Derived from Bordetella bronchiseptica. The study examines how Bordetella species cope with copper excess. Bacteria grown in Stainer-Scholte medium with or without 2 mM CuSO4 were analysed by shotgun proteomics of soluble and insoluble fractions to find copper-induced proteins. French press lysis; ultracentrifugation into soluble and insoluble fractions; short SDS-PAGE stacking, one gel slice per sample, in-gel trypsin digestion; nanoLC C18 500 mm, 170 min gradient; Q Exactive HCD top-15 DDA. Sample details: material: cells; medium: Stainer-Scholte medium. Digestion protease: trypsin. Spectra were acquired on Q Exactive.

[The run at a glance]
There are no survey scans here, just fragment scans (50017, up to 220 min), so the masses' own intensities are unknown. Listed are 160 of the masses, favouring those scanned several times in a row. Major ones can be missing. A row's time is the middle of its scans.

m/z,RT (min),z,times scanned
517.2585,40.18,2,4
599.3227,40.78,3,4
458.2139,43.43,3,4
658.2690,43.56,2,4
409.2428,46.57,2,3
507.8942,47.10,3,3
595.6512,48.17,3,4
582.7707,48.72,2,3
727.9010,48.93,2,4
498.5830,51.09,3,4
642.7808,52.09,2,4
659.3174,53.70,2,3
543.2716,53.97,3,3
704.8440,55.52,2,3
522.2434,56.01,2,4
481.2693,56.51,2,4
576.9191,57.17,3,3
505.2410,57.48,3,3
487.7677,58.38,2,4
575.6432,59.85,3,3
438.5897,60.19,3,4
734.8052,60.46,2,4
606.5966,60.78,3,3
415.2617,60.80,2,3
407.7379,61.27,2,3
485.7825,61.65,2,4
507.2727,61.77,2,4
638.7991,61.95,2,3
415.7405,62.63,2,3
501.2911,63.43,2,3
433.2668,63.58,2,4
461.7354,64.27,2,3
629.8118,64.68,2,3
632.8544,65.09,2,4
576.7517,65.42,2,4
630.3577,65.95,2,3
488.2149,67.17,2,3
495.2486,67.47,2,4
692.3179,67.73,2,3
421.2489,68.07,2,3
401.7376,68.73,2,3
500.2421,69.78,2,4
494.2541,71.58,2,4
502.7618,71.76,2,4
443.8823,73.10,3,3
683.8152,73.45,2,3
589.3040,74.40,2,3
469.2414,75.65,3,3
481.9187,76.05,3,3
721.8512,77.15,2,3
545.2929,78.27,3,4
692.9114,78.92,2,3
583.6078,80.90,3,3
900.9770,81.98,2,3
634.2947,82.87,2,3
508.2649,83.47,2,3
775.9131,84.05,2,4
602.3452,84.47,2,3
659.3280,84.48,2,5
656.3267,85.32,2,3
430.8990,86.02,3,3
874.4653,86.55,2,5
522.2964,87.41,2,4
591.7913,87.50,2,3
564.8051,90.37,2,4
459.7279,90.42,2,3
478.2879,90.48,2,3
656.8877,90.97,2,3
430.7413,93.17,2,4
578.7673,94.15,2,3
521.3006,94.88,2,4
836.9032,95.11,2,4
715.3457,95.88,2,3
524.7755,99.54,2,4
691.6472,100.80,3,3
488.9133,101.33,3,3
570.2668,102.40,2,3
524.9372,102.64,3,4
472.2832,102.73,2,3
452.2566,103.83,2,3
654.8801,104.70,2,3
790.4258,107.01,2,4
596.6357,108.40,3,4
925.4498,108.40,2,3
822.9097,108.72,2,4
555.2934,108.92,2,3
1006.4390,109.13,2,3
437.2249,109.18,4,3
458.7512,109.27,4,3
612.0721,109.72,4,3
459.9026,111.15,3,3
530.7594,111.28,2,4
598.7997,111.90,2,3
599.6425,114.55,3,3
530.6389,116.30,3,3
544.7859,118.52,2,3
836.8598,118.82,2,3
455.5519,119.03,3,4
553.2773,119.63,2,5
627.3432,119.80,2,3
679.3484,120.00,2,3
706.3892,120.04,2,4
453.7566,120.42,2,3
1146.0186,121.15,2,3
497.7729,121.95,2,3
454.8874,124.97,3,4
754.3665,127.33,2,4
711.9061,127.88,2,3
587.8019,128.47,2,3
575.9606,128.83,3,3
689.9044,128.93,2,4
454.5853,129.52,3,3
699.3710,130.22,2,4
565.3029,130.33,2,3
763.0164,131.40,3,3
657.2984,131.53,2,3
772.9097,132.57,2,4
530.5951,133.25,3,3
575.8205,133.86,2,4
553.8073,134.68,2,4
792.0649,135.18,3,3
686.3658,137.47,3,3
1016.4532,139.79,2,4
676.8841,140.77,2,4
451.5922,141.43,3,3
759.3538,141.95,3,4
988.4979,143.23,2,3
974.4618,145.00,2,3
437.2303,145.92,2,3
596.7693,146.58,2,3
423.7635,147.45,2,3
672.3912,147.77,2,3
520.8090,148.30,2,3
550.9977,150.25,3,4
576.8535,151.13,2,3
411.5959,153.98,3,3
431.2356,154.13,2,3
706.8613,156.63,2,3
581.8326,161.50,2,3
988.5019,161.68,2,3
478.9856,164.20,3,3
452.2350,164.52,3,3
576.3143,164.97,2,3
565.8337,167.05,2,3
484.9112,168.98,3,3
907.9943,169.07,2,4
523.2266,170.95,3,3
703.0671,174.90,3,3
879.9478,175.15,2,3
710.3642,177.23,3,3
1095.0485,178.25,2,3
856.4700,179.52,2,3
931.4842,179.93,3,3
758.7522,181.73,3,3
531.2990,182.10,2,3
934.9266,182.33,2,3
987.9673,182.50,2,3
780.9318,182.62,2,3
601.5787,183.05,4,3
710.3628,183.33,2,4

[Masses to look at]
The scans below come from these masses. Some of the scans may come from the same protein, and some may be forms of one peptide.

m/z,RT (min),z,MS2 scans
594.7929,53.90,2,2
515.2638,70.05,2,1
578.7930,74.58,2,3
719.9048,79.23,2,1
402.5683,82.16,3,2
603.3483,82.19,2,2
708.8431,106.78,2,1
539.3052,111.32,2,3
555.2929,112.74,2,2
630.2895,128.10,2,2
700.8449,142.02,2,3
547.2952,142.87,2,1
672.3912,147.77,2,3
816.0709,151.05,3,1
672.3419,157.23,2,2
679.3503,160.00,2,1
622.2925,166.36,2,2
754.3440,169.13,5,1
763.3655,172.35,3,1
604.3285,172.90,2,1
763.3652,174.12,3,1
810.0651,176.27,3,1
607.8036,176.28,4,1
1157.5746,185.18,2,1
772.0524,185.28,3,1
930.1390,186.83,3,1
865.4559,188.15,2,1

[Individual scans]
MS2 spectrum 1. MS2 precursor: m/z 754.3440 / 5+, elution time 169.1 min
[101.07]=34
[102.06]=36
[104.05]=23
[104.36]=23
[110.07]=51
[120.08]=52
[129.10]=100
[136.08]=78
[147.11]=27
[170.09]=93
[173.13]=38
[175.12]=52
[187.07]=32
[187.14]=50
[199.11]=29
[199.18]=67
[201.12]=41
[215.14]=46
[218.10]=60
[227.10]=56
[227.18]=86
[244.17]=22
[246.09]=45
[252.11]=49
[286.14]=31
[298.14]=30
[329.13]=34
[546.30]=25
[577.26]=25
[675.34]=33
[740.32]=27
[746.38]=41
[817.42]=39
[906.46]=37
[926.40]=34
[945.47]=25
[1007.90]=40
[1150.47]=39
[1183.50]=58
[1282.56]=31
Plausible peptides: {"NMTLDQGKPLAEAVGEVASC[Carbamidomethyl]SE[Methyl]HADWHAEEC[Carbamidomethyl]RR": 0.10, "NMTLDQGKPLAEAVGEVASC[Carbamidomethyl]SEHADWHAE[Methyl]EC[Carbamidomethyl]RR": 0.10, "NMTLDQGKPLAEAVGEVASC[Carbamidomethyl]SEHADWHAEE[Methyl]C[Carbamidomethyl]RR": 0.10, "NMTLDQGKPLAEAVGEVASC[Carbamidomethyl]SEHAD[Methyl]WHAEEC[Carbamidomethyl]RR": 0.05, "something else": 0.65}
The fragments leave the site open.
From: Aldehyde dehydrogenase (NAD) family protein (L490_4892, A0ABR4RFT1), if the peptide is right
Marked peaks for the leading candidate:
| m/z | ion |
|---|---|
| 101.07 | Imm-Q |
| 102.06 | Imm-E |
| 104.05 | Imm-M |
| 110.07 | Imm-H |
| 175.12 | y(1) |
| 218.10 | a(2) |
| 246.09 | b(2) |
| 329.13 | b(3)-H2O |
| 1007.90 | y(16)++ |
| 1150.47 | y(19)++ |

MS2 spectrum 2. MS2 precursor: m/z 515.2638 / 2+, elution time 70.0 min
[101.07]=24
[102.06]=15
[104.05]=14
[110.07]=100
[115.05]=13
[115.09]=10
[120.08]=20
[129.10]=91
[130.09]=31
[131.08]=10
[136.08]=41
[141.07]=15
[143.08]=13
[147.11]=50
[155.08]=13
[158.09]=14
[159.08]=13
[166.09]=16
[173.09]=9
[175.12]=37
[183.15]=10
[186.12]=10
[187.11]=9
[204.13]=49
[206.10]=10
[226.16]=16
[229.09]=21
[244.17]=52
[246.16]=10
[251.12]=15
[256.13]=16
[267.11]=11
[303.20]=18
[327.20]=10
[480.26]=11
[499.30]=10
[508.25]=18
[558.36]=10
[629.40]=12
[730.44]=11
Plausible peptides: {"MFHEAGLPK": 0.50, "something else": 0.50}
From: Aldehyde dehydrogenase (NAD) family protein (L490_4892, A0ABR4RFT1), if the peptide is right
Marked peaks:
| m/z | ion |
|---|---|
| 102.06 | Imm-E |
| 104.05 | Imm-M |
| 110.07 | Imm-H |
| 120.08 | Imm-F |
| 129.10 | y(1)-H2O |
| 130.09 | y(1)-NH3 |
| 147.11 | y(1) |
| 226.16 | y(2)-H2O |
| 244.17 | y(2) |
| 251.12 | a(2) |
Probable second peptide in the scan: GGNATAAALVGK (2+), giving b(2) 115.05, y(2) 204.13, b(3) 229.09, y(3) 303.20, y(6) 558.36, y(7) 629.40

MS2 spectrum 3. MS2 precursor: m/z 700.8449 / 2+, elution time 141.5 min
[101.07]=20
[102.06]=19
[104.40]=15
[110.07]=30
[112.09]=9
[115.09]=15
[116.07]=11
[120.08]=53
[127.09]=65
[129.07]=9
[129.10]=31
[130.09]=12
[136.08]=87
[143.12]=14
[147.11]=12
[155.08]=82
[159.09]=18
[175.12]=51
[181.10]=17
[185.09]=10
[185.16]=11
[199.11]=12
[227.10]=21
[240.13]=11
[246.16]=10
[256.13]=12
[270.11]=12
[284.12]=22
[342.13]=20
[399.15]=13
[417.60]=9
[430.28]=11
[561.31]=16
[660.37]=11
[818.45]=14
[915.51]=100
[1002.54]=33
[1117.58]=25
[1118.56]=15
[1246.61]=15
Plausible peptides: {"GPEDSPSAVMAIAR": 0.99}
From: Aldehyde dehydrogenase (NAD) family protein (L490_4892, A0ABR4RFT1)
Marked peaks:
| m/z | ion |
|---|---|
| 102.06 | Imm-E |
| 112.09 | Imm-R-NH3 |
| 127.09 | a(2) |
| 155.08 | b(2) |
| 175.12 | y(1) |
| 185.09 | internal SP |
| 199.11 | internal PE-CO |
| 227.10 | internal PE |
| 246.16 | y(2) |
| 256.13 | a(3) |
| 284.12 | b(3) |
| 342.13 | internal PED |
| 399.15 | b(4) |
| 430.28 | y(4) |
| 561.31 | y(5) |
| 818.45 | y(8) |
| 915.51 | y(9) |
| 1002.54 | y(10) |
| 1246.61 | y(12) |

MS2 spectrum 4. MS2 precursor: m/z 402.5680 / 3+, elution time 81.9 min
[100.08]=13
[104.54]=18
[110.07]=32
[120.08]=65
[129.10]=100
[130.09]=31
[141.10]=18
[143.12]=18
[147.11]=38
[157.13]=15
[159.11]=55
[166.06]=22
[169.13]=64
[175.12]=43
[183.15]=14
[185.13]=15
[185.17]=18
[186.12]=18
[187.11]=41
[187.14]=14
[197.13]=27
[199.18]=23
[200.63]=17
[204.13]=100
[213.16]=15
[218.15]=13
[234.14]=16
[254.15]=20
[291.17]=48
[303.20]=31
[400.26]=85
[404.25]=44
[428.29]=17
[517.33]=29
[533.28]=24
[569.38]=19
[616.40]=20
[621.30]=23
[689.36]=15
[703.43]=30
Plausible peptides: {"KVSFTGSVPVGK": 0.90}
From: Aldehyde dehydrogenase (NAD) family protein (L490_4892, A0ABR4RFT1)
Marked peaks:
| m/z | ion |
|---|---|
| 120.08 | Imm-F |
| 129.10 | y(1)-H2O |
| 130.09 | y(1)-NH3 |
| 147.11 | y(1) |
| 186.12 | y(2)-H2O |
| 187.11 | y(2)-NH3 |
| 200.63 | y(4)++ |
| 204.13 | y(2) |
| 254.15 | internal PVG |
| 303.20 | y(3) |
| 400.26 | y(4) |
| 689.36 | b(7)-H2O |
Probable second peptide in the scan: VSVILGSK (2+), giving y(2) 234.14, y(3) 291.17, y(4) 404.25, y(5) 517.33, y(6) 616.40, y(7) 703.43

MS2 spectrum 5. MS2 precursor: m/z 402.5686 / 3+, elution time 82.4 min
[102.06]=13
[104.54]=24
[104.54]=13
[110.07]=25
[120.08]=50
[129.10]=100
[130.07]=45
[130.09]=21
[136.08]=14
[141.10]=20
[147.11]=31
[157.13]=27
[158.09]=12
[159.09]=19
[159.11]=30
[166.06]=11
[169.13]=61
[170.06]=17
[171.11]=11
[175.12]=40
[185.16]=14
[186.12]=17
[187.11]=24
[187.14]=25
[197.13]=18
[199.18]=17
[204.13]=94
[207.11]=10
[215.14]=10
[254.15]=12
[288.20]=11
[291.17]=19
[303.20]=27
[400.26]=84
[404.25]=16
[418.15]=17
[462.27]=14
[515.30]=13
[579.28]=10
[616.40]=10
Same precursor as scan 4. The peaks in common include that scan's y(1), y(2), y(3) and y(4).
Plausible peptides: {"KVSFTGSVPVGK": 0.90}
From: Aldehyde dehydrogenase (NAD) family protein (L490_4892, A0ABR4RFT1)
Marked peaks:
| m/z | ion |
|---|---|
| 120.08 | Imm-F |
| 129.10 | y(1)-H2O |
| 130.09 | y(1)-NH3 |
| 147.11 | y(1) |
| 186.12 | y(2)-H2O |
| 187.11 | y(2)-NH3 |
| 204.13 | y(2) |
| 254.15 | internal PVG |
| 303.20 | y(3) |
| 400.26 | y(4) |
| 462.27 | b(4) |

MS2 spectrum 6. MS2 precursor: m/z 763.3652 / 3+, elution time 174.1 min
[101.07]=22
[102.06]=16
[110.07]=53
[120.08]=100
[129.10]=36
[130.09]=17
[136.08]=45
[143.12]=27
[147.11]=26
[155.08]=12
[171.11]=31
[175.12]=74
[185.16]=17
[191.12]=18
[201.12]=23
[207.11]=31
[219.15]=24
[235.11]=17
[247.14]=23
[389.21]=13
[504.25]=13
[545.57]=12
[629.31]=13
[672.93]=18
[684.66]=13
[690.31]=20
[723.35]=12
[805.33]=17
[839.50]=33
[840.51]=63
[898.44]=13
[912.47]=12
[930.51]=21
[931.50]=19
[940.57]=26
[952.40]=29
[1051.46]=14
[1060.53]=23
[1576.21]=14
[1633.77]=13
Plausible peptides: {"VTM[Oxidation]ELGGHSPVLVFDDADVDR": 0.90}
From: Aldehyde dehydrogenase (NAD) family protein (L490_4892, A0ABR4RFT1)
Marked peaks:
| m/z | ion |
|---|---|
| 102.06 | Imm-E |
| 110.07 | Imm-H |
| 120.08 | Imm-F |
| 175.12 | y(1) |
| 201.12 | b(2) |
| 389.21 | y(3) |
| 504.25 | y(4) |
| 629.31 | b(6)-H2O |
| 690.31 | y(6) |
| 805.33 | y(7) |
| 952.40 | y(8) |
| 1051.46 | y(9) |

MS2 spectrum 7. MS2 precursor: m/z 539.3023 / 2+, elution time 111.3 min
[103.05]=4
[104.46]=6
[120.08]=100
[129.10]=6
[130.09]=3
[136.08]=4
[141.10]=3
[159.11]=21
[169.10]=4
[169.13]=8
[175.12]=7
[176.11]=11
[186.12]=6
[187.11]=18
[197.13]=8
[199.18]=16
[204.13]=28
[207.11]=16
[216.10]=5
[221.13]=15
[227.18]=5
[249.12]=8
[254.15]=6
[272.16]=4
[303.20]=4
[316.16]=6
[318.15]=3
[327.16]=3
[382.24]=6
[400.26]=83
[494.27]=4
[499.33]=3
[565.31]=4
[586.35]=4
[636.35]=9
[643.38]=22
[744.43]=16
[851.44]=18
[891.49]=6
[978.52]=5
Against scan 4, this peptide measures about 128.09 Da lighter. Shared peaks include that scan's y(2), y(3) and y(4).
Plausible peptides: {"VSFTGSVPVGK": 0.99}
From: Aldehyde dehydrogenase (NAD) family protein (L490_4892, A0ABR4RFT1)
Marked peaks:
| m/z | ion |
|---|---|
| 120.08 | Imm-F |
| 129.10 | y(1)-H2O |
| 130.09 | y(1)-NH3 |
| 159.11 | a(2) |
| 169.10 | b(2)-H2O |
| 169.13 | internal VP-CO |
| 186.12 | y(2)-H2O |
| 187.11 | b(2) |
| 197.13 | internal VP |
| 204.13 | y(2) |
| 221.13 | internal FT-CO |
| 249.12 | internal FT |
| 254.15 | internal PVG |
| 303.20 | y(3) |
| 316.16 | b(3)-H2O |
| 382.24 | y(4)-H2O |
| 400.26 | y(4) |
| 499.33 | y(5) |
| 586.35 | y(6) |
| 643.38 | y(7) |
| 744.43 | y(8) |
| 891.49 | y(9) |
| 978.52 | y(10) |
Probable second peptide in the scan: LLSQAATAFR (2+), giving y(1) 175.12, b(2) 227.18, y(4) 494.27, y(5) 565.31, y(6) 636.35, y(8) 851.44

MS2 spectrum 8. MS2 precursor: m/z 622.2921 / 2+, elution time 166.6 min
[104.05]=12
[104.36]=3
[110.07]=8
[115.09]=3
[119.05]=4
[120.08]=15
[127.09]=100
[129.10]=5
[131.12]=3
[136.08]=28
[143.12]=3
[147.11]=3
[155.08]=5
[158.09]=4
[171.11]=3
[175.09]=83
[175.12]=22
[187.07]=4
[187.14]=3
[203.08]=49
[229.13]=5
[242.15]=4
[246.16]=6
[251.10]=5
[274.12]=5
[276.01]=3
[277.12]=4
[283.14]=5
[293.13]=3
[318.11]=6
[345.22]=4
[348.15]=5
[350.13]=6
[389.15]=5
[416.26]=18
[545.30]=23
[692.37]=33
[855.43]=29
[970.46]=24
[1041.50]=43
Plausible peptides: {"AMADYFEAVAR": 0.99}
From: Aspartyl/glutamyl-tRNA(Asn/Gln) amidotransferase subunit B (gatB, Q7WEV0)
Marked peaks:
| m/z | ion |
|---|---|
| 104.05 | Imm-M |
| 120.08 | Imm-F |
| 136.08 | Imm-Y |
| 143.12 | internal AV-CO |
| 158.09 | y(1)-NH3 |
| 171.11 | internal AV |
| 175.09 | a(2) |
| 175.12 | y(1) |
| 187.07 | internal AD |
| 203.08 | b(2) |
| 229.13 | y(2)-NH3 |
| 242.15 | internal AVA |
| 246.16 | y(2) |
| 274.12 | b(3) |
| 277.12 | internal FE |
| 318.11 | internal MAD |
| 345.22 | y(3) |
| 348.15 | internal FEA |
| 350.13 | internal ADY |
| 389.15 | b(4) |
| 416.26 | y(4) |
| 545.30 | y(5) |
| 692.37 | y(6) |
| 855.43 | y(7) |
| 970.46 | y(8) |
| 1041.50 | y(9) |

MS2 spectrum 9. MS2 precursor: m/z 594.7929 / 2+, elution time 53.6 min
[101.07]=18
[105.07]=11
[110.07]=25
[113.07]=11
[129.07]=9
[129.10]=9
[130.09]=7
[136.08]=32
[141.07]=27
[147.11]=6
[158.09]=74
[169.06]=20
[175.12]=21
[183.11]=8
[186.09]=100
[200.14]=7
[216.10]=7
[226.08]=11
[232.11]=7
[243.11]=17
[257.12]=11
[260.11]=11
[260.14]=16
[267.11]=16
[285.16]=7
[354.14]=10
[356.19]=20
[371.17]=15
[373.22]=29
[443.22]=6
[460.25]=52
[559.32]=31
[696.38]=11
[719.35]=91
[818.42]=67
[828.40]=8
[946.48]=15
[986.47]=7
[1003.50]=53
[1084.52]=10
Plausible peptides: {"NAGQVC[Carbamidomethyl]VSPTR": 0.99}
From: Aldehyde dehydrogenase (NAD) family protein (L490_4892, A0ABR4RFT1)
Marked peaks:
| m/z | ion |
|---|---|
| 101.07 | Imm-Q |
| 129.07 | internal AG |
| 158.09 | a(2) |
| 169.06 | b(2)-NH3 |
| 175.12 | y(1) |
| 186.09 | b(2) |
| 226.08 | b(3)-NH3 |
| 232.11 | internal VC[Carbamidomethyl]-CO |
| 243.11 | b(3) |
| 257.12 | internal AGQ |
| 260.11 | internal VC[Carbamidomethyl] |
| 285.16 | internal GQV |
| 354.14 | b(4)-NH3 |
| 356.19 | y(3)-NH3 |
| 371.17 | b(4) |
| 373.22 | y(3) |
| 443.22 | y(4)-NH3 |
| 460.25 | y(4) |
| 559.32 | y(5) |
| 719.35 | y(6) |
| 818.42 | y(7) |
| 946.48 | y(8) |
| 986.47 | y(9)-NH3 |
| 1003.50 | y(9) |

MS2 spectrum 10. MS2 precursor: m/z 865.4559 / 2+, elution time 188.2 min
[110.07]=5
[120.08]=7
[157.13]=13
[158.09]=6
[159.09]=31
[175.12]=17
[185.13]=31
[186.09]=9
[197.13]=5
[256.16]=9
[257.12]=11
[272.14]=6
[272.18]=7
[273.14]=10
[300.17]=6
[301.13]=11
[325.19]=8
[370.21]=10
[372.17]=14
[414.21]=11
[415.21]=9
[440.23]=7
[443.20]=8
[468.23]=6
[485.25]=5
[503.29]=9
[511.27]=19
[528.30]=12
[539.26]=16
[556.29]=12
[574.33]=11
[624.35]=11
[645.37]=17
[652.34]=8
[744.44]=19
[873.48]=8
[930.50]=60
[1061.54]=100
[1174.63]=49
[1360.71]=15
Plausible peptides: {"LAANWIMGEVAATLNR": 0.99}
From: Aspartyl/glutamyl-tRNA(Asn/Gln) amidotransferase subunit B (gatB, Q7WEV0)
Marked peaks:
| m/z | ion |
|---|---|
| 157.13 | a(2) |
| 158.09 | y(1)-NH3 |
| 159.09 | Imm-W |
| 175.12 | y(1) |
| 185.13 | b(2) |
| 186.09 | internal AN |
| 256.16 | b(3) |
| 257.12 | internal AAN |
| 272.14 | y(2)-NH3 |
| 272.18 | internal WI-CO |
| 273.14 | internal NW-CO |
| 300.17 | internal WI |
| 301.13 | internal NW |
| 370.21 | b(4) |
| 372.17 | internal ANW |
| 414.21 | internal NWI |
| 443.20 | internal AANW |
| 485.25 | internal ANWI |
| 503.29 | y(4) |
| 528.30 | a(5) |
| 539.26 | b(5)-NH3 |
| 556.29 | b(5) |
| 574.33 | y(5) |
| 645.37 | y(6) |
| 652.34 | b(6)-NH3 |
| 744.44 | y(7) |
| 873.48 | y(8) |
| 930.50 | y(9) |
| 1061.54 | y(10) |
| 1174.63 | y(11) |
| 1360.71 | y(12) |

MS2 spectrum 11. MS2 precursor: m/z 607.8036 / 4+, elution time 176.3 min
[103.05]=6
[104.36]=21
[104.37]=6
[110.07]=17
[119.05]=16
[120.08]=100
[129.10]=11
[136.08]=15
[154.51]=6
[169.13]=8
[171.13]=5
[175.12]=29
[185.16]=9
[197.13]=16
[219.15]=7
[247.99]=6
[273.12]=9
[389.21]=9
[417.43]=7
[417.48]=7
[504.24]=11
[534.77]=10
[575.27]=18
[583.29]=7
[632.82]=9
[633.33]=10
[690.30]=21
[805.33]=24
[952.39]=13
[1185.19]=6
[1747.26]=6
Compared with scan 6, this peptide measures about 140.11 Da heavier. Shared peaks include scan 6's y(1), y(3), y(4), y(6), y(7) and y(8).
Plausible peptides: {"RVTMELGGHSPVLVFDDADVDR": 0.90}
From: Aldehyde dehydrogenase (NAD) family protein (L490_4892, A0ABR4RFT1)
Marked peaks:
| m/z | ion |
|---|---|
| 110.07 | Imm-H |
| 120.08 | b(2)-NH3++ |
| 169.13 | internal PV-CO |
| 175.12 | y(1) |
| 197.13 | internal PV |
| 273.12 | y(2)-NH3 |
| 389.21 | y(3) |
| 504.24 | y(4) |
| 534.77 | b(10)++ |
| 575.27 | y(5) |
| 583.29 | b(11)++ |
| 632.82 | b(12)++ |
| 633.33 | b(12)++ 13C |
| 690.30 | y(6) |
| 805.33 | y(7) |
| 952.39 | y(8) |

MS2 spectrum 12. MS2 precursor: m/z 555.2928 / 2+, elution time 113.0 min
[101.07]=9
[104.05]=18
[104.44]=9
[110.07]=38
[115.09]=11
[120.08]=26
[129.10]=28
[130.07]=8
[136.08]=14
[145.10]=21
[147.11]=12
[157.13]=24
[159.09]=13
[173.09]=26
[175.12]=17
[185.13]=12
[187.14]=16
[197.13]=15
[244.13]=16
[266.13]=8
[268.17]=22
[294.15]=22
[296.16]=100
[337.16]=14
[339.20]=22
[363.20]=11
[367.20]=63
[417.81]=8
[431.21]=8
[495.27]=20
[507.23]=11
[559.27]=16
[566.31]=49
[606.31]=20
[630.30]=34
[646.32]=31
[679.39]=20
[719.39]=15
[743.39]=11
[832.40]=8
Plausible peptides: {"[Gln->pyro-Glu]-QLAALAGAHM[Oxidation]K": 0.99}
From: Aldehyde dehydrogenase (NAD) family protein (L490_4892, A0ABR4RFT1)
Marked peaks:
| m/z | ion |
|---|---|
| 101.07 | Imm-Q |
| 104.05 | Imm-M |
| 110.07 | Imm-H |
| 129.10 | y(1)-H2O |
| 147.11 | y(1) |
| 157.13 | internal LA-CO |
| 185.13 | internal LA |
| 197.13 | a(2) |
| 266.13 | internal GAH |
| 268.17 | a(3) |
| 294.15 | y(2) |
| 296.16 | b(3) |
| 337.16 | internal AGAH |
| 339.20 | a(4) |
| 367.20 | b(4) |
| 431.21 | y(3) |
| 495.27 | y(5)-CH4SO |
| 559.27 | y(5) |
| 566.31 | y(6)-CH4SO |
| 630.30 | y(6) |
| 679.39 | y(7)-CH4SO |
| 743.39 | y(7) |

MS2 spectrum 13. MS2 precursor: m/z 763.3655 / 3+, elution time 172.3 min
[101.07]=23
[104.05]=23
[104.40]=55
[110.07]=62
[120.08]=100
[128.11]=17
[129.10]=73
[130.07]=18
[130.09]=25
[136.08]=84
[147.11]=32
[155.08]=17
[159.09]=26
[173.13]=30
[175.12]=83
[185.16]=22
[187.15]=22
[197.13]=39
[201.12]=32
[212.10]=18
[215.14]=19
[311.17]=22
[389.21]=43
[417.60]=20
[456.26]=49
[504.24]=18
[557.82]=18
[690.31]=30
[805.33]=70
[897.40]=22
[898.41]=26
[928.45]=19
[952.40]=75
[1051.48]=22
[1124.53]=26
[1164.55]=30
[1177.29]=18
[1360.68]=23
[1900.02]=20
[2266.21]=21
The same precursor as scan 6, but 2 min earlier. Shared peaks include that scan's b(2), y(1), y(3), y(4), y(6), y(7), y(8) and y(9).
Plausible peptides: {"VTM[Oxidation]ELGGHSPVLVFDDADVDR": 0.99}
From: Aldehyde dehydrogenase (NAD) family protein (L490_4892, A0ABR4RFT1)
Marked peaks:
| m/z | ion |
|---|---|
| 104.05 | Imm-M |
| 110.07 | Imm-H |
| 120.08 | Imm-F |
| 173.13 | a(2) |
| 175.12 | y(1) |
| 197.13 | internal PV |
| 201.12 | b(2) |
| 389.21 | y(3) |
| 504.24 | y(4) |
| 690.31 | y(6) |
| 805.33 | y(7) |
| 952.40 | y(8) |
| 1051.48 | y(9) |
| 1124.53 | b(11) |
| 1164.55 | y(10) |
| 1360.68 | y(12) |

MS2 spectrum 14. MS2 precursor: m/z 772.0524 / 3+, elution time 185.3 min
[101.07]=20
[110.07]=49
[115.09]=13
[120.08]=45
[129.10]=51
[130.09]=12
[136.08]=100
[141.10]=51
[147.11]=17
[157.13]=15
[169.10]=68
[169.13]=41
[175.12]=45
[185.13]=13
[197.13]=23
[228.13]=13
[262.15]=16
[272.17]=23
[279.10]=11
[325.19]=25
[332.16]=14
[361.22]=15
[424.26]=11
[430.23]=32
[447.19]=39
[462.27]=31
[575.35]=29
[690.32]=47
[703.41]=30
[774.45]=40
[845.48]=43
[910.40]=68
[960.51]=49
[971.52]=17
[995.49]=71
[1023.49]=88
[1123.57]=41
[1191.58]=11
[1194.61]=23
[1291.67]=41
Plausible peptides: {"ARFEADYGLPAYDAAQLTVSR": 0.99}
From: Aspartyl/glutamyl-tRNA(Asn/Gln) amidotransferase subunit B (gatB, Q7WEV0)
Marked peaks:
| m/z | ion |
|---|---|
| 101.07 | Imm-Q |
| 120.08 | Imm-F |
| 136.08 | Imm-Y |
| 141.10 | internal PA-CO |
| 169.10 | internal PA |
| 175.12 | y(1) |
| 262.15 | y(2) |
| 279.10 | internal DY |
| 332.16 | internal PAY |
| 361.22 | y(3) |
| 447.19 | internal PAYD |
| 462.27 | y(4) |
| 575.35 | y(5) |
| 690.32 | b(6) |
| 703.41 | y(6) |
| 774.45 | y(7) |
| 845.48 | y(8) |
| 910.40 | b(8) |
| 960.51 | y(9) |
| 995.49 | a(9) |
| 1023.49 | b(9) |
| 1123.57 | y(10) |
| 1191.58 | b(11) |
| 1194.61 | y(11) |
| 1291.67 | y(12) |

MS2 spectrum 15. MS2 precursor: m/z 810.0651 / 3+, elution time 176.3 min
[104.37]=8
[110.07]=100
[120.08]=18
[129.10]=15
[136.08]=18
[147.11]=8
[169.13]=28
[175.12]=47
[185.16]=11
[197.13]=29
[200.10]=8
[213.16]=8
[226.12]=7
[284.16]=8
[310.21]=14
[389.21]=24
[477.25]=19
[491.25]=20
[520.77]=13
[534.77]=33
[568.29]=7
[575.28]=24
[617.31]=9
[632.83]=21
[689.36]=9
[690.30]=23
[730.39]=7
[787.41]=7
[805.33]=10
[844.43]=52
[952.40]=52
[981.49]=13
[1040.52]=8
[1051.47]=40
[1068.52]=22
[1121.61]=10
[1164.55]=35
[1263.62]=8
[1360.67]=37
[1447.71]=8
The same neutral mass as scan 11, at another charge and at about the same time. Recurring here: scan 11's b(10)++, b(12)++, y(1), y(3), y(5), y(6), y(7) and y(8).
Plausible peptides: {"RVTMELGGHSPVLVFDDADVDR": 0.99}
From: Aldehyde dehydrogenase (NAD) family protein (L490_4892, A0ABR4RFT1)
Marked peaks:
| m/z | ion |
|---|---|
| 110.07 | Imm-H |
| 120.08 | b(2)-NH3++ |
| 169.13 | internal PV-CO |
| 175.12 | y(1) |
| 185.16 | internal VL-CO |
| 197.13 | internal PV |
| 213.16 | internal VL |
| 284.16 | internal SPV |
| 310.21 | internal PVL |
| 389.21 | y(3) |
| 491.25 | b(9)++ |
| 534.77 | b(10)++ |
| 575.28 | y(5) |
| 617.31 | b(5) |
| 632.83 | b(12)++ |
| 689.36 | b(13)++ |
| 690.30 | y(6) |
| 730.39 | b(6) |
| 787.41 | b(7) |
| 805.33 | y(7) |
| 844.43 | b(8) |
| 952.40 | y(8) |
| 981.49 | b(9) |
| 1040.52 | a(10) |
| 1051.47 | y(9) |
| 1068.52 | b(10) |
| 1164.55 | y(10) |
| 1263.62 | y(11) |
| 1360.67 | y(12) |
| 1447.71 | y(13) |

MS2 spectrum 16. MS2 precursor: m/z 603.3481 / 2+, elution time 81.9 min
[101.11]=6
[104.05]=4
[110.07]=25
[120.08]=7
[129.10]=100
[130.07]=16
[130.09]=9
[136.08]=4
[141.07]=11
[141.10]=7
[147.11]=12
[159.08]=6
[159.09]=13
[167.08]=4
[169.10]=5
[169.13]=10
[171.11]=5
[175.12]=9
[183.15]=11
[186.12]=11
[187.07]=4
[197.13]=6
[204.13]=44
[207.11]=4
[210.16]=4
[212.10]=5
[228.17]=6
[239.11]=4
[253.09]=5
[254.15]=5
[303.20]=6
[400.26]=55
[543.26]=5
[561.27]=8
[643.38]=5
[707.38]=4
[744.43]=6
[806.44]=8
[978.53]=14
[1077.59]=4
The same neutral mass as scan 4, in a different charge state and at about the same time. Shared peaks include scan 4's y(1), y(2), y(3) and y(4).
Plausible peptides: {"KVSFTGSVPVGK": 0.99}
From: Aldehyde dehydrogenase (NAD) family protein (L490_4892, A0ABR4RFT1)
Marked peaks:
| m/z | ion |
|---|---|
| 101.11 | a(1) |
| 120.08 | Imm-F |
| 129.10 | y(1)-H2O |
| 130.09 | y(1)-NH3 |
| 147.11 | y(1) |
| 186.12 | y(2)-H2O |
| 204.13 | y(2) |
| 210.16 | b(2)-H2O |
| 228.17 | b(2) |
| 254.15 | internal PVG |
| 303.20 | y(3) |
| 400.26 | y(4) |
| 643.38 | y(7) |
| 707.38 | b(7) |
| 744.43 | y(8) |
| 806.44 | b(8) |
| 978.53 | y(10) |
| 1077.59 | y(11) |

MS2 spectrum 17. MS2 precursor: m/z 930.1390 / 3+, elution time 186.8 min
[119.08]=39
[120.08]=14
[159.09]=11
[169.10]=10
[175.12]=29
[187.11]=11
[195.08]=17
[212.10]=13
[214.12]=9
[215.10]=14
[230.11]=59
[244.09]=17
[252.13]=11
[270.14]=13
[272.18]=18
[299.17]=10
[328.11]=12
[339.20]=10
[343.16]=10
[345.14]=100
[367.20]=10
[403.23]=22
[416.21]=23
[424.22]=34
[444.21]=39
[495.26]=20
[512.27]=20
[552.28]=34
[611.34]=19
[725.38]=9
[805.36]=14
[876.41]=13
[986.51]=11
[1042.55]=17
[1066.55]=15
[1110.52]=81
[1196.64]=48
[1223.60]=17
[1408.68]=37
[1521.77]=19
Plausible peptides: {"TQDVVNPATLEVLGQLPHASEADLDR": 0.90}
From: Aldehyde dehydrogenase (NAD) family protein (L490_4892, A0ABR4RFT1)
Marked peaks:
| m/z | ion |
|---|---|
| 169.10 | internal PA |
| 175.12 | y(1) |
| 187.11 | internal DV-CO |
| 212.10 | b(2)-H2O |
| 214.12 | internal VN |
| 215.10 | internal DV |
| 230.11 | b(2) |
| 244.09 | internal QD |
| 252.13 | internal PAT-H2O |
| 270.14 | internal PAT |
| 299.17 | internal LGQ |
| 328.11 | b(3)-NH3 |
| 339.20 | internal QLP |
| 343.16 | internal QDV |
| 345.14 | b(3) |
| 403.23 | y(3) |
| 416.21 | a(4) |
| 444.21 | b(4) |
| 512.27 | internal PATLE |
| 611.34 | internal PATLEV |
| 805.36 | y(7) |
| 876.41 | y(8) |
| 1066.55 | y(20)++ |
| 1110.52 | y(10) |
| 1223.60 | y(11) |
| 1408.68 | y(13) |
| 1521.77 | y(14) |

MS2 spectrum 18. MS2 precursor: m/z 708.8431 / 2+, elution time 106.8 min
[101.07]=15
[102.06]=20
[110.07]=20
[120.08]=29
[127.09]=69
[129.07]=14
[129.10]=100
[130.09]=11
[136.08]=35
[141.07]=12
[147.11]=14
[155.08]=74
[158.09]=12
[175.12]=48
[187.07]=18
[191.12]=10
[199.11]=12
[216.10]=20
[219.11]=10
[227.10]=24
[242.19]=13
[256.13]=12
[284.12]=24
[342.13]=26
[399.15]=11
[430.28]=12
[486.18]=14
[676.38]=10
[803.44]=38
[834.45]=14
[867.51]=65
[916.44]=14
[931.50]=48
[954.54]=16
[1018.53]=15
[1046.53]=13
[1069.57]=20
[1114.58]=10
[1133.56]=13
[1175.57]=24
Relative to scan 3, the neutral mass is about 16.00 Da heavier. Shared peaks include that scan's b(2), b(3), b(4), y(1) and y(4). Moved by the same mass: that scan's y(8) to 834.45, y(9) to 931.50, y(10) to 1018.53.
Plausible peptides: {"GPEDSPSAVM[Oxidation]AIAR": 0.99}
From: Aldehyde dehydrogenase (NAD) family protein (L490_4892, A0ABR4RFT1)
Marked peaks:
| m/z | ion |
|---|---|
| 102.06 | Imm-E |
| 127.09 | a(2) |
| 155.08 | b(2) |
| 158.09 | y(1)-NH3 |
| 175.12 | y(1) |
| 256.13 | a(3) |
| 284.12 | b(3) |
| 342.13 | internal PED |
| 399.15 | b(4) |
| 430.28 | y(4) |
| 486.18 | b(5) |
| 676.38 | y(6) |
| 834.45 | y(8) |
| 867.51 | y(9)-CH4SO |
| 931.50 | y(9) |
| 954.54 | y(10)-CH4SO |
| 1018.53 | y(10) |
| 1069.57 | y(11)-CH4SO |
| 1133.56 | y(11) |

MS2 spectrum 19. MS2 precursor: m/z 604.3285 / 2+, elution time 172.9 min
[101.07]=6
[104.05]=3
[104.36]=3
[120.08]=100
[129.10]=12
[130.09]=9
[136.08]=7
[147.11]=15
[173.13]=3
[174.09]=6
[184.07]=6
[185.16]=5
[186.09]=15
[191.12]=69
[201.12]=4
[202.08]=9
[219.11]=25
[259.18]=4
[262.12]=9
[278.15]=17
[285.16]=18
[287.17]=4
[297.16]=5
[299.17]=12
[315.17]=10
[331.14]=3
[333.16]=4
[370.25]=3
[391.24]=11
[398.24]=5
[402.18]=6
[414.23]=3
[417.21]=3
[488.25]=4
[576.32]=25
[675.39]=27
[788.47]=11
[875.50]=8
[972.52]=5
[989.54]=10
Plausible peptides: {"AFNSLVGQIMK": 0.99}
From: Aspartyl/glutamyl-tRNA(Asn/Gln) amidotransferase subunit B (gatB, Q7WEV0)
Marked peaks:
| m/z | ion |
|---|---|
| 101.07 | Imm-Q |
| 104.05 | Imm-M |
| 120.08 | Imm-F |
| 129.10 | y(1)-H2O |
| 130.09 | y(1)-NH3 |
| 147.11 | y(1) |
| 173.13 | internal SL-CO |
| 174.09 | internal NS-CO |
| 184.07 | internal NS-H2O |
| 186.09 | internal GQ |
| 191.12 | a(2) |
| 201.12 | internal SL |
| 202.08 | internal NS |
| 219.11 | b(2) |
| 262.12 | internal FN |
| 278.15 | y(2) |
| 285.16 | internal VGQ |
| 297.16 | internal NSL-H2O |
| 299.17 | internal GQI |
| 315.17 | internal NSL |
| 333.16 | b(3) |
| 391.24 | y(3) |
| 398.24 | internal LVGQ |
| 402.18 | b(4)-H2O |
| 414.23 | internal NSLV |
| 576.32 | y(5) |
| 675.39 | y(6) |
| 788.47 | y(7) |
| 875.50 | y(8) |
| 972.52 | y(9)-NH3 |
| 989.54 | y(9) |

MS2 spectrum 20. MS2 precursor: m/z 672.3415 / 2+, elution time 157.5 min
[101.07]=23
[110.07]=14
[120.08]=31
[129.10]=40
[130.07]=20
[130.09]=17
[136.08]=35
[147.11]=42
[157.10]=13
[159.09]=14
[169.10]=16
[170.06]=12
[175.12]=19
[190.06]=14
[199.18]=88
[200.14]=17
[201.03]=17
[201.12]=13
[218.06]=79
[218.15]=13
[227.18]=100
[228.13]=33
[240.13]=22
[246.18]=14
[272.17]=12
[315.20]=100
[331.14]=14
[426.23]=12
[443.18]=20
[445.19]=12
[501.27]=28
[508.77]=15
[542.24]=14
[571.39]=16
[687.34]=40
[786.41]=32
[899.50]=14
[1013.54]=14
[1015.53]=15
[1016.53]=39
Plausible peptides: {"GC[Carbamidomethyl]LNIVWGEPAK": 0.99}
From: Aldehyde dehydrogenase (NAD) family protein (L490_4892, A0ABR4RFT1)
Marked peaks:
| m/z | ion |
|---|---|
| 129.10 | y(1)-H2O |
| 130.09 | y(1)-NH3 |
| 147.11 | y(1) |
| 159.09 | Imm-W |
| 169.10 | internal PA |
| 190.06 | a(2) |
| 200.14 | y(2)-H2O |
| 201.12 | y(2)-NH3 |
| 218.06 | b(2) |
| 218.15 | y(2) |
| 228.13 | internal LN |
| 315.20 | y(3) |
| 331.14 | b(3) |
| 426.23 | y(4)-H2O |
| 445.19 | b(4) |
| 501.27 | y(5) |
| 687.34 | y(6) |
| 786.41 | y(7) |
| 899.50 | y(8) |
| 1013.54 | y(9) |

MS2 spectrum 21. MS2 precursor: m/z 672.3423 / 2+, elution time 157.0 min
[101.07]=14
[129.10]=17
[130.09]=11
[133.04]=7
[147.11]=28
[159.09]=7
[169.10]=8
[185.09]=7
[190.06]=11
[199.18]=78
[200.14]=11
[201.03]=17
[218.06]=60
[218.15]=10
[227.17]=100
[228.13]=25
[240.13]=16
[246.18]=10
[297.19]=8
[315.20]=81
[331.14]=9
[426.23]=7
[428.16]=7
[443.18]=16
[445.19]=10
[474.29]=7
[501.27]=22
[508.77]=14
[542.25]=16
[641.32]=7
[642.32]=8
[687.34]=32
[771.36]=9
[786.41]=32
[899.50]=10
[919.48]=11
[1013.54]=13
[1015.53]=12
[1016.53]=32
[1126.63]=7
The same precursor as scan 20. The peaks in common include scan 20's y(1), y(2), y(3), y(5), y(6), y(7), y(8) and y(9).
Plausible peptides: {"GC[Carbamidomethyl]LNIVWGEPAK": 0.99}
From: Aldehyde dehydrogenase (NAD) family protein (L490_4892, A0ABR4RFT1)
Marked peaks:
| m/z | ion |
|---|---|
| 129.10 | y(1)-H2O |
| 130.09 | y(1)-NH3 |
| 133.04 | Imm-C(cam) |
| 147.11 | y(1) |
| 159.09 | Imm-W |
| 169.10 | internal PA |
| 190.06 | a(2) |
| 200.14 | y(2)-H2O |
| 218.06 | b(2) |
| 218.15 | y(2) |
| 228.13 | internal LN |
| 297.19 | y(3)-H2O |
| 315.20 | y(3) |
| 331.14 | b(3) |
| 426.23 | y(4)-H2O |
| 428.16 | b(4)-NH3 |
| 445.19 | b(4) |
| 501.27 | y(5) |
| 687.34 | y(6) |
| 786.41 | y(7) |
| 899.50 | y(8) |
| 1013.54 | y(9) |
| 1126.63 | y(10) |

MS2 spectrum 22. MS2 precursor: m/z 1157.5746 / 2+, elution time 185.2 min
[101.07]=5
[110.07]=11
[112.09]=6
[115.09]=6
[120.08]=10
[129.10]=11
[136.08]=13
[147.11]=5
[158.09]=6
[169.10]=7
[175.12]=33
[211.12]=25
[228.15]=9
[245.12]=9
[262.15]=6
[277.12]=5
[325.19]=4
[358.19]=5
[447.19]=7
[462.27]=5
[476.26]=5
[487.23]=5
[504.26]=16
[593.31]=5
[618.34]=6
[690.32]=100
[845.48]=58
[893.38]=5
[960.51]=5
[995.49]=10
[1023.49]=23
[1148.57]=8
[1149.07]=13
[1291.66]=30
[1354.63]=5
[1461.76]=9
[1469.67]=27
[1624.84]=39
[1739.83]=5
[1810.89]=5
The same neutral mass as scan 14, in a different charge state and at about the same time. Recurring here: scan 14's b(6), b(9), y(1), y(2), y(4), y(8), y(9) and y(12).
Plausible peptides: {"ARFEADYGLPAYDAAQLTVSR": 0.99}
From: Aspartyl/glutamyl-tRNA(Asn/Gln) amidotransferase subunit B (gatB, Q7WEV0)
Marked peaks:
| m/z | ion |
|---|---|
| 101.07 | Imm-Q |
| 112.09 | Imm-R-NH3 |
| 120.08 | Imm-F |
| 136.08 | Imm-Y |
| 158.09 | y(1)-NH3 |
| 169.10 | internal PA |
| 175.12 | y(1) |
| 211.12 | b(2)-NH3 |
| 228.15 | b(2) |
| 245.12 | y(2)-NH3 |
| 262.15 | y(2) |
| 277.12 | internal FE |
| 358.19 | b(3)-NH3 |
| 447.19 | internal PAYD |
| 462.27 | y(4) |
| 476.26 | a(4) |
| 487.23 | b(4)-NH3 |
| 504.26 | b(4) |
| 690.32 | b(6) |
| 845.48 | y(8) |
| 893.38 | b(8)-NH3 |
| 960.51 | y(9) |
| 995.49 | a(9) |
| 1023.49 | b(9) |
| 1148.57 | p-H2O++ |
| 1149.07 | p-NH3++ |
| 1291.66 | y(12) |
| 1354.63 | b(12) |
| 1461.76 | y(14) |
| 1469.67 | b(13) |
| 1624.84 | y(15) |
| 1810.89 | y(17) |

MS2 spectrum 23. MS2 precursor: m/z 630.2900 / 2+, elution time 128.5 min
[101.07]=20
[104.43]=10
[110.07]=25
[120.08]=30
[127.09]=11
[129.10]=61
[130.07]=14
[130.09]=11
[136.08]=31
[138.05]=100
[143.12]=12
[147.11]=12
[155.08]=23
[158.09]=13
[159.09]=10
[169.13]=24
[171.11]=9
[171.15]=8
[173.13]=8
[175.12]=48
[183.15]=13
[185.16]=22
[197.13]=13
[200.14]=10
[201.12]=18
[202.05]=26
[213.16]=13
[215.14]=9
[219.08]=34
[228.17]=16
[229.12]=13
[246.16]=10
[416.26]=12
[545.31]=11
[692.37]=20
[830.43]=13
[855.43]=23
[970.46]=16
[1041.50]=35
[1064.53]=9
Compared with scan 8, this peptide measures about 16.00 Da heavier. The peaks in common include scan 8's y(1), y(2), y(4), y(5), y(6), y(7), y(8) and y(9). Moved by the same mass: that scan's b(2) to 219.08.
Plausible peptides: {"AM[Oxidation]ADYFEAVAR": 0.99}
From: Aspartyl/glutamyl-tRNA(Asn/Gln) amidotransferase subunit B (gatB, Q7WEV0)
Marked peaks:
| m/z | ion |
|---|---|
| 120.08 | Imm-F |
| 136.08 | Imm-Y |
| 155.08 | b(2)-CH4SO |
| 158.09 | y(1)-NH3 |
| 175.12 | y(1) |
| 219.08 | b(2) |
| 246.16 | y(2) |
| 416.26 | y(4) |
| 545.31 | y(5) |
| 692.37 | y(6) |
| 855.43 | y(7) |
| 970.46 | y(8) |
| 1041.50 | y(9) |

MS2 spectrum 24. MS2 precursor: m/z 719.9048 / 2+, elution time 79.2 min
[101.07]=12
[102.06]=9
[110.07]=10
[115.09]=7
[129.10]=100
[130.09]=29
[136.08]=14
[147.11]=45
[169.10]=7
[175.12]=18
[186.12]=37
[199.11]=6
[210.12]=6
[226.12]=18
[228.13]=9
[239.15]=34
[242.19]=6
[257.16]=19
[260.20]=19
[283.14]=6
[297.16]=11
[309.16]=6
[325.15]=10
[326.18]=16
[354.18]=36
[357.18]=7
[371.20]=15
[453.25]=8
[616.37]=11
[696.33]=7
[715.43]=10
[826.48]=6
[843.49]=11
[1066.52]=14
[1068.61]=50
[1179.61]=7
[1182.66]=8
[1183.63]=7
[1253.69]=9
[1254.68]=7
Plausible peptides: {"GKANPQQVNELLK": 0.99}
From: Aspartyl/glutamyl-tRNA(Asn/Gln) amidotransferase subunit B (gatB, Q7WEV0)
Marked peaks:
| m/z | ion |
|---|---|
| 101.07 | Imm-Q |
| 102.06 | Imm-E |
| 129.10 | y(1)-H2O |
| 130.09 | y(1)-NH3 |
| 147.11 | y(1) |
| 169.10 | b(2)-NH3 |
| 186.12 | b(2) |
| 226.12 | internal PQ |
| 228.13 | internal QV |
| 239.15 | b(3)-H2O |
| 242.19 | y(2)-H2O |
| 257.16 | b(3) |
| 260.20 | y(2) |
| 283.14 | internal ANP |
| 354.18 | b(4)-NH3 |
| 357.18 | internal NEL |
| 371.20 | b(4) |
| 453.25 | internal PQQV |
| 616.37 | y(5) |
| 696.33 | internal PQQVNE |
| 715.43 | y(6) |
| 826.48 | y(7)-NH3 |
| 843.49 | y(7) |
| 1066.52 | b(10) |
| 1068.61 | y(9) |
| 1179.61 | b(11) |
| 1182.66 | y(10) |
| 1253.69 | y(11) |

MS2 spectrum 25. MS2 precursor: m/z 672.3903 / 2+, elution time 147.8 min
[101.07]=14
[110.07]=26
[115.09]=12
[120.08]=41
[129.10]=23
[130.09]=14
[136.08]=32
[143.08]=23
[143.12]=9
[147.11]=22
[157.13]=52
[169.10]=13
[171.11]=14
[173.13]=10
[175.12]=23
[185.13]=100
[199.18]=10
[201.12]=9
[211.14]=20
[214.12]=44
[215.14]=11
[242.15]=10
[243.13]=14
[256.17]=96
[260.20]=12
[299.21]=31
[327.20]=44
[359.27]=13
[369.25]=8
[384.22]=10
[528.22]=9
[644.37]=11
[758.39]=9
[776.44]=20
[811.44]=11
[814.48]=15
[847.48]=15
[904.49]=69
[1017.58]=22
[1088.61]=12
Plausible peptides: {"IAAALGAGC[Carbamidomethyl]TVVLK": 0.99}
From: Aldehyde dehydrogenase (NAD) family protein (L490_4892, A0ABR4RFT1)
Marked peaks:
| m/z | ion |
|---|---|
| 115.09 | internal AA-CO |
| 129.10 | y(1)-H2O |
| 130.09 | y(1)-NH3 |
| 143.08 | internal AA |
| 143.12 | internal LG-CO |
| 147.11 | y(1) |
| 157.13 | a(2) |
| 171.11 | internal LG |
| 173.13 | internal TV-CO |
| 185.13 | b(2) |
| 201.12 | internal TV |
| 214.12 | internal AAA |
| 242.15 | internal ALG |
| 256.17 | b(3) |
| 260.20 | y(2) |
| 299.21 | a(4) |
| 327.20 | b(4) |
| 359.27 | y(3) |
| 776.44 | y(7) |
| 847.48 | y(8) |
| 904.49 | y(9) |
| 1017.58 | y(10) |
| 1088.61 | y(11) |

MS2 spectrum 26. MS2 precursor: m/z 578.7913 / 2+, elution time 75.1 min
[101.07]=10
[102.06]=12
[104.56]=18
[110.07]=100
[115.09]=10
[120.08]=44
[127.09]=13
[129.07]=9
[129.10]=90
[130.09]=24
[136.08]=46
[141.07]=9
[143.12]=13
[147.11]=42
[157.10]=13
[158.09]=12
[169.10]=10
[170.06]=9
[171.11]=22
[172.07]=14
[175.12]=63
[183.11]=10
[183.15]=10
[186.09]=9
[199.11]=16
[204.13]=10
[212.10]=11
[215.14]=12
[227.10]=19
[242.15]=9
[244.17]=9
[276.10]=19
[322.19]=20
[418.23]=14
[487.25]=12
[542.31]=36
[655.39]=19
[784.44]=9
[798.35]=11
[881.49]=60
Plausible peptides: {"AGM[Oxidation]PELPAAQR": 0.99}
From: Aspartyl/glutamyl-tRNA(Asn/Gln) amidotransferase subunit B (gatB, Q7WEV0)
Marked peaks:
| m/z | ion |
|---|---|
| 101.07 | a(2) |
| 102.06 | Imm-E |
| 129.07 | b(2) |
| 158.09 | y(1)-NH3 |
| 175.12 | y(1) |
| 212.10 | b(3)-CH4SO |
| 276.10 | b(3) |
| 542.31 | y(5) |
| 655.39 | y(6) |
| 784.44 | y(7) |
| 881.49 | y(8) |

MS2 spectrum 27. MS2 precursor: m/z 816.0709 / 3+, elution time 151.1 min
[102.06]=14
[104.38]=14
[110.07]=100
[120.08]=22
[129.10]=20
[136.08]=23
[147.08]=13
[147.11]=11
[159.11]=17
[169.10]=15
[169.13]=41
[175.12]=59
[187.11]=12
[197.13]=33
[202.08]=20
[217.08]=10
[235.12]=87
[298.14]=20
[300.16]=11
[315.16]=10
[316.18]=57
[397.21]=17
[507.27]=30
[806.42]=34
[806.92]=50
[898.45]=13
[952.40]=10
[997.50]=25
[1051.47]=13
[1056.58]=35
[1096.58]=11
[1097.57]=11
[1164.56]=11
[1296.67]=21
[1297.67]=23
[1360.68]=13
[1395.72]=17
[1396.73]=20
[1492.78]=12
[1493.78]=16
Plausible peptides: {"RVTM[Oxidation]ELGGHSPVLVFDDADVDR selected as M+2": 0.85, "something else": 0.15}
From: Aldehyde dehydrogenase (NAD) family protein (L490_4892, A0ABR4RFT1)
Marked peaks:
| m/z | ion |
|---|---|
| 102.06 | Imm-E |
| 110.07 | Imm-H |
| 120.08 | b(2)-NH3++ |
| 175.12 | y(1) |
| 300.16 | internal ELG |
| 952.40 | y(8) |
| 997.50 | b(9) |
| 1051.47 | y(9) |
| 1164.56 | y(10) |
| 1360.68 | y(12) |
| 1492.78 | b(14) |
| 1493.78 | b(14) 13C |

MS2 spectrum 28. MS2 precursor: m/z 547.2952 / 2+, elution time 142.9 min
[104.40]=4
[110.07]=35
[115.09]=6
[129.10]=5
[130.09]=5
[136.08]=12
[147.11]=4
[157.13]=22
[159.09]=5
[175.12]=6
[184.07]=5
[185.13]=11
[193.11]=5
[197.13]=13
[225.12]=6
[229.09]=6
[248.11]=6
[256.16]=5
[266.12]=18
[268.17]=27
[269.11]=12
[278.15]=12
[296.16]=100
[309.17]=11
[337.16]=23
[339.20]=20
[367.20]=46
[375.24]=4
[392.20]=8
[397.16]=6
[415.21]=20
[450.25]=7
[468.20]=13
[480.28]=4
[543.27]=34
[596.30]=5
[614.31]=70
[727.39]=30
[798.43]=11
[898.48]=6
Relative to scan 12, this peptide measures about 16.00 Da lighter. Recurring here: scan 12's b(3), b(4) and y(1). Shifted by that mass: that scan's y(2) to 278.15, y(3) to 415.21, y(5) to 543.27, y(6) to 614.31, y(7) to 727.39.
Plausible peptides: {"[Gln->pyro-Glu]-QLAALAGAHMK": 0.99}
From: Aldehyde dehydrogenase (NAD) family protein (L490_4892, A0ABR4RFT1)
Marked peaks:
| m/z | ion |
|---|---|
| 110.07 | Imm-H |
| 129.10 | y(1)-H2O |
| 130.09 | y(1)-NH3 |
| 147.11 | y(1) |
| 157.13 | internal LA-CO |
| 185.13 | internal LA |
| 197.13 | a(2) |
| 225.12 | b(2) |
| 256.16 | internal LAA |
| 266.12 | internal GAH |
| 268.17 | a(3) |
| 269.11 | internal HM |
| 278.15 | y(2) |
| 296.16 | b(3) |
| 337.16 | internal AGAH |
| 339.20 | a(4) |
| 367.20 | b(4) |
| 397.16 | internal GAHM |
| 415.21 | y(3) |
| 480.28 | b(5) |
| 543.27 | y(5) |
| 614.31 | y(6) |
| 727.39 | y(7) |
| 798.43 | y(8) |

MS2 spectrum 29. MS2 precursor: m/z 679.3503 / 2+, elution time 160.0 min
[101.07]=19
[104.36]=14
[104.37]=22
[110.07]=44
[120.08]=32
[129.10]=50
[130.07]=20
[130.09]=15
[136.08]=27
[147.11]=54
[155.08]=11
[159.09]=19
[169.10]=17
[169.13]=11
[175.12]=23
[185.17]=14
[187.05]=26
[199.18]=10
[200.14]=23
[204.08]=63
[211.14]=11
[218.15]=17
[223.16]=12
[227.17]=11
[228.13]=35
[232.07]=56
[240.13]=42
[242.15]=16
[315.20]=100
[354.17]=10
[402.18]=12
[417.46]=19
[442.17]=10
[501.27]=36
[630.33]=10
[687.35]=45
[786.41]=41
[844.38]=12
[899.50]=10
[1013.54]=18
Against scan 21, the neutral mass is about 14.02 Da heavier. Shared peaks include scan 21's y(1), y(2), y(3), y(5), y(6), y(7), y(8) and y(9). Shifted by that mass: that scan's b(2) to 232.07.
Plausible peptides: {"GC[Propionamide]LNIVWGEPAK": 0.75, "something else": 0.25}
From: Aldehyde dehydrogenase (NAD) family protein (L490_4892, A0ABR4RFT1), if the peptide is right
Marked peaks:
| m/z | ion |
|---|---|
| 129.10 | y(1)-H2O |
| 130.09 | y(1)-NH3 |
| 147.11 | y(1) |
| 159.09 | Imm-W |
| 169.10 | internal PA |
| 200.14 | y(2)-H2O |
| 204.08 | a(2) |
| 218.15 | y(2) |
| 228.13 | internal LN |
| 232.07 | b(2) |
| 315.20 | y(3) |
| 402.18 | internal C[Propionamide]LN |
| 442.17 | b(4)-NH3 |
| 501.27 | y(5) |
| 687.35 | y(6) |
| 786.41 | y(7) |
| 899.50 | y(8) |
| 1013.54 | y(9) |

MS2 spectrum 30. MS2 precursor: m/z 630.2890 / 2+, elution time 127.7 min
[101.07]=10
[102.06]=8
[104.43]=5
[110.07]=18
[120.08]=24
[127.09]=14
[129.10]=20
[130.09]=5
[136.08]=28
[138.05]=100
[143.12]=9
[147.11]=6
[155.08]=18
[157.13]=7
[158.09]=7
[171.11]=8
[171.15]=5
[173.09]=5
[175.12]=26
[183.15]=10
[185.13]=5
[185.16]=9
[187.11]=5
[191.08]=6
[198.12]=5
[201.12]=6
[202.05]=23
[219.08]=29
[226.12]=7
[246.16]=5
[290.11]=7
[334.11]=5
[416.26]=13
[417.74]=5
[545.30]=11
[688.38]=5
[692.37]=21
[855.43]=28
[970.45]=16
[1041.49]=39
The same precursor as scan 23. The peaks in common include scan 23's y(1), y(2), y(4), y(5), y(6), y(7), y(8) and y(9).
Plausible peptides: {"AM[Oxidation]ADYFEAVAR": 0.99}
From: Aspartyl/glutamyl-tRNA(Asn/Gln) amidotransferase subunit B (gatB, Q7WEV0)
Marked peaks:
| m/z | ion |
|---|---|
| 102.06 | Imm-E |
| 120.08 | Imm-F |
| 136.08 | Imm-Y |
| 143.12 | internal AV-CO |
| 155.08 | b(2)-CH4SO |
| 158.09 | y(1)-NH3 |
| 171.11 | internal AV |
| 175.12 | y(1) |
| 191.08 | a(2) |
| 219.08 | b(2) |
| 226.12 | b(3)-CH4SO |
| 246.16 | y(2) |
| 290.11 | b(3) |
| 334.11 | internal M[Oxidation]AD |
| 416.26 | y(4) |
| 545.30 | y(5) |
| 692.37 | y(6) |
| 855.43 | y(7) |
| 970.45 | y(8) |
| 1041.49 | y(9) |

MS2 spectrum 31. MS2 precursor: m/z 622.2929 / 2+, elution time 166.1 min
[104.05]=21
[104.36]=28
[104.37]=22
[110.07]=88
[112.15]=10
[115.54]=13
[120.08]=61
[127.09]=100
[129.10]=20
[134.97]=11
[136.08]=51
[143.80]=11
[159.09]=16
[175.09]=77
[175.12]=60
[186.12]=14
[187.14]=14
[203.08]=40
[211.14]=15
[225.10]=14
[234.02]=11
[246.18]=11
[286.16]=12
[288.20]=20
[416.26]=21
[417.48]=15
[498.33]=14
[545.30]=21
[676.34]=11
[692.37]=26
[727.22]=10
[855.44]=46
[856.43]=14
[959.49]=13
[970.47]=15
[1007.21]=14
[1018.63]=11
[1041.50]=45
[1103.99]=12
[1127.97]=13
The same precursor as scan 8. The peaks in common include scan 8's b(2), y(1), y(4), y(5), y(6), y(7), y(8) and y(9).
Plausible peptides: {"AMADYFEAVAR": 0.99}
From: Aspartyl/glutamyl-tRNA(Asn/Gln) amidotransferase subunit B (gatB, Q7WEV0)
Marked peaks:
| m/z | ion |
|---|---|
| 104.05 | Imm-M |
| 120.08 | Imm-F |
| 136.08 | Imm-Y |
| 175.09 | a(2) |
| 175.12 | y(1) |
| 203.08 | b(2) |
| 416.26 | y(4) |
| 545.30 | y(5) |
| 692.37 | y(6) |
| 855.44 | y(7) |
| 970.47 | y(8) |
| 1041.50 | y(9) |

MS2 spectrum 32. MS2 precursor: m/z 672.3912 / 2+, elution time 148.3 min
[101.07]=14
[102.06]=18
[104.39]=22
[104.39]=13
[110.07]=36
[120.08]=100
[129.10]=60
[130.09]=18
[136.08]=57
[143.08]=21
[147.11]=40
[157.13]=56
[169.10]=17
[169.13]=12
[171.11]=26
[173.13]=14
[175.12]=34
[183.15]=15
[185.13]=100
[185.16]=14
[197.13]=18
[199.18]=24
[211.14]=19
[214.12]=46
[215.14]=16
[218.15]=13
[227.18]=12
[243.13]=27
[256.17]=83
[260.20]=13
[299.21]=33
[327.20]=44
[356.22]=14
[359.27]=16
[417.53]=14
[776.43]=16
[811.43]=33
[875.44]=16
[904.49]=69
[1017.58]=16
The same precursor as scan 25. Recurring here: scan 25's b(3), b(4), y(1), y(2), y(3), y(7), y(9) and y(10).
Plausible peptides: {"IAAALGAGC[Carbamidomethyl]TVVLK": 0.99}
From: Aldehyde dehydrogenase (NAD) family protein (L490_4892, A0ABR4RFT1)
Marked peaks:
| m/z | ion |
|---|---|
| 129.10 | y(1)-H2O |
| 130.09 | y(1)-NH3 |
| 147.11 | y(1) |
| 157.13 | a(2) |
| 185.13 | b(2) |
| 214.12 | internal AAA |
| 256.17 | b(3) |
| 260.20 | y(2) |
| 299.21 | a(4) |
| 327.20 | b(4) |
| 359.27 | y(3) |
| 776.43 | y(7) |
| 904.49 | y(9) |
| 1017.58 | y(10) |

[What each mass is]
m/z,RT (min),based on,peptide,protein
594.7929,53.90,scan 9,NAGQVC[Carbamidomethyl]VSPTR,Aldehyde dehydrogenase (NAD) family protein (A0ABR4RFT1)
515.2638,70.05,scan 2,MFHEAGLPK (uncertain),"Aldehyde dehydrogenase (NAD) family protein (A0ABR4RFT1), if the peptide is right"
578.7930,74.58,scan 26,AGM[Oxidation]PELPAAQR,gatB
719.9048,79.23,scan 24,GKANPQQVNELLK,gatB
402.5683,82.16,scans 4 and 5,KVSFTGSVPVGK,Aldehyde dehydrogenase (NAD) family protein (A0ABR4RFT1)
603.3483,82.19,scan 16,KVSFTGSVPVGK,Aldehyde dehydrogenase (NAD) family protein (A0ABR4RFT1)
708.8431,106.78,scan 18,GPEDSPSAVM[Oxidation]AIAR,Aldehyde dehydrogenase (NAD) family protein (A0ABR4RFT1)
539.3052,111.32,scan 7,VSFTGSVPVGK,Aldehyde dehydrogenase (NAD) family protein (A0ABR4RFT1)
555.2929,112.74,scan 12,[Gln->pyro-Glu]-QLAALAGAHM[Oxidation]K,Aldehyde dehydrogenase (NAD) family protein (A0ABR4RFT1)
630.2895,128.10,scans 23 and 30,AM[Oxidation]ADYFEAVAR,gatB
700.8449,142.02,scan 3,GPEDSPSAVMAIAR,Aldehyde dehydrogenase (NAD) family protein (A0ABR4RFT1)
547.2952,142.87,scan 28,[Gln->pyro-Glu]-QLAALAGAHMK,Aldehyde dehydrogenase (NAD) family protein (A0ABR4RFT1)
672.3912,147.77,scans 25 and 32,IAAALGAGC[Carbamidomethyl]TVVLK,Aldehyde dehydrogenase (NAD) family protein (A0ABR4RFT1)
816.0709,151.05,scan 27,RVTM[Oxidation]ELGGHSPVLVFDDADVDR selected as M+2,Aldehyde dehydrogenase (NAD) family protein (A0ABR4RFT1)
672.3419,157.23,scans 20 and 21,GC[Carbamidomethyl]LNIVWGEPAK,Aldehyde dehydrogenase (NAD) family protein (A0ABR4RFT1)
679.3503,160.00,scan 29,GC[Propionamide]LNIVWGEPAK (uncertain),"Aldehyde dehydrogenase (NAD) family protein (A0ABR4RFT1), if the peptide is right"
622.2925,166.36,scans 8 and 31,AMADYFEAVAR,gatB
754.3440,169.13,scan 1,NMTLDQGKPLAEAVGEVASC[Carbamidomethyl]SE[Methyl]HADWHAEEC[Carbamidomethyl]RR (only a guess),"Aldehyde dehydrogenase (NAD) family protein (A0ABR4RFT1), if the peptide is right"
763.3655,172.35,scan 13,VTM[Oxidation]ELGGHSPVLVFDDADVDR,Aldehyde dehydrogenase (NAD) family protein (A0ABR4RFT1)
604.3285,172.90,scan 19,AFNSLVGQIMK,gatB
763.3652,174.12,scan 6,VTM[Oxidation]ELGGHSPVLVFDDADVDR,Aldehyde dehydrogenase (NAD) family protein (A0ABR4RFT1)
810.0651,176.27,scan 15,RVTMELGGHSPVLVFDDADVDR,Aldehyde dehydrogenase (NAD) family protein (A0ABR4RFT1)
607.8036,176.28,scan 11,RVTMELGGHSPVLVFDDADVDR,Aldehyde dehydrogenase (NAD) family protein (A0ABR4RFT1)
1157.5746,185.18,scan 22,ARFEADYGLPAYDAAQLTVSR,gatB
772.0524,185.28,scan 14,ARFEADYGLPAYDAAQLTVSR,gatB
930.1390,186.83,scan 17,TQDVVNPATLEVLGQLPHASEADLDR,Aldehyde dehydrogenase (NAD) family protein (A0ABR4RFT1)
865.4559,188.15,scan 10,LAANWIMGEVAATLNR,gatB

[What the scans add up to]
- Scans 3, 4, 5, 6, 7, 9, 11, 12, 13, 15, 16, 17, 18, 20, 21, 25, 27, 28 and 32: 10 peptides of Aldehyde dehydrogenase (NAD) family protein (L490_4892, A0ABR4RFT1). These scans cover residues 21-46, 161-188, 198-209, 222-266 and 278-288 of its 475 residues. Scans 1, 2 and 29 may belong here too.
- Scans 8, 10, 14, 19, 22, 23, 24, 26, 30 and 31: 6 peptides of Aspartyl/glutamyl-tRNA(Asn/Gln) amidotransferase subunit B (gatB, Q7WEV0). These scans cover residues 297-339, 348-363, 454-464 and 468-480 of its 484 residues.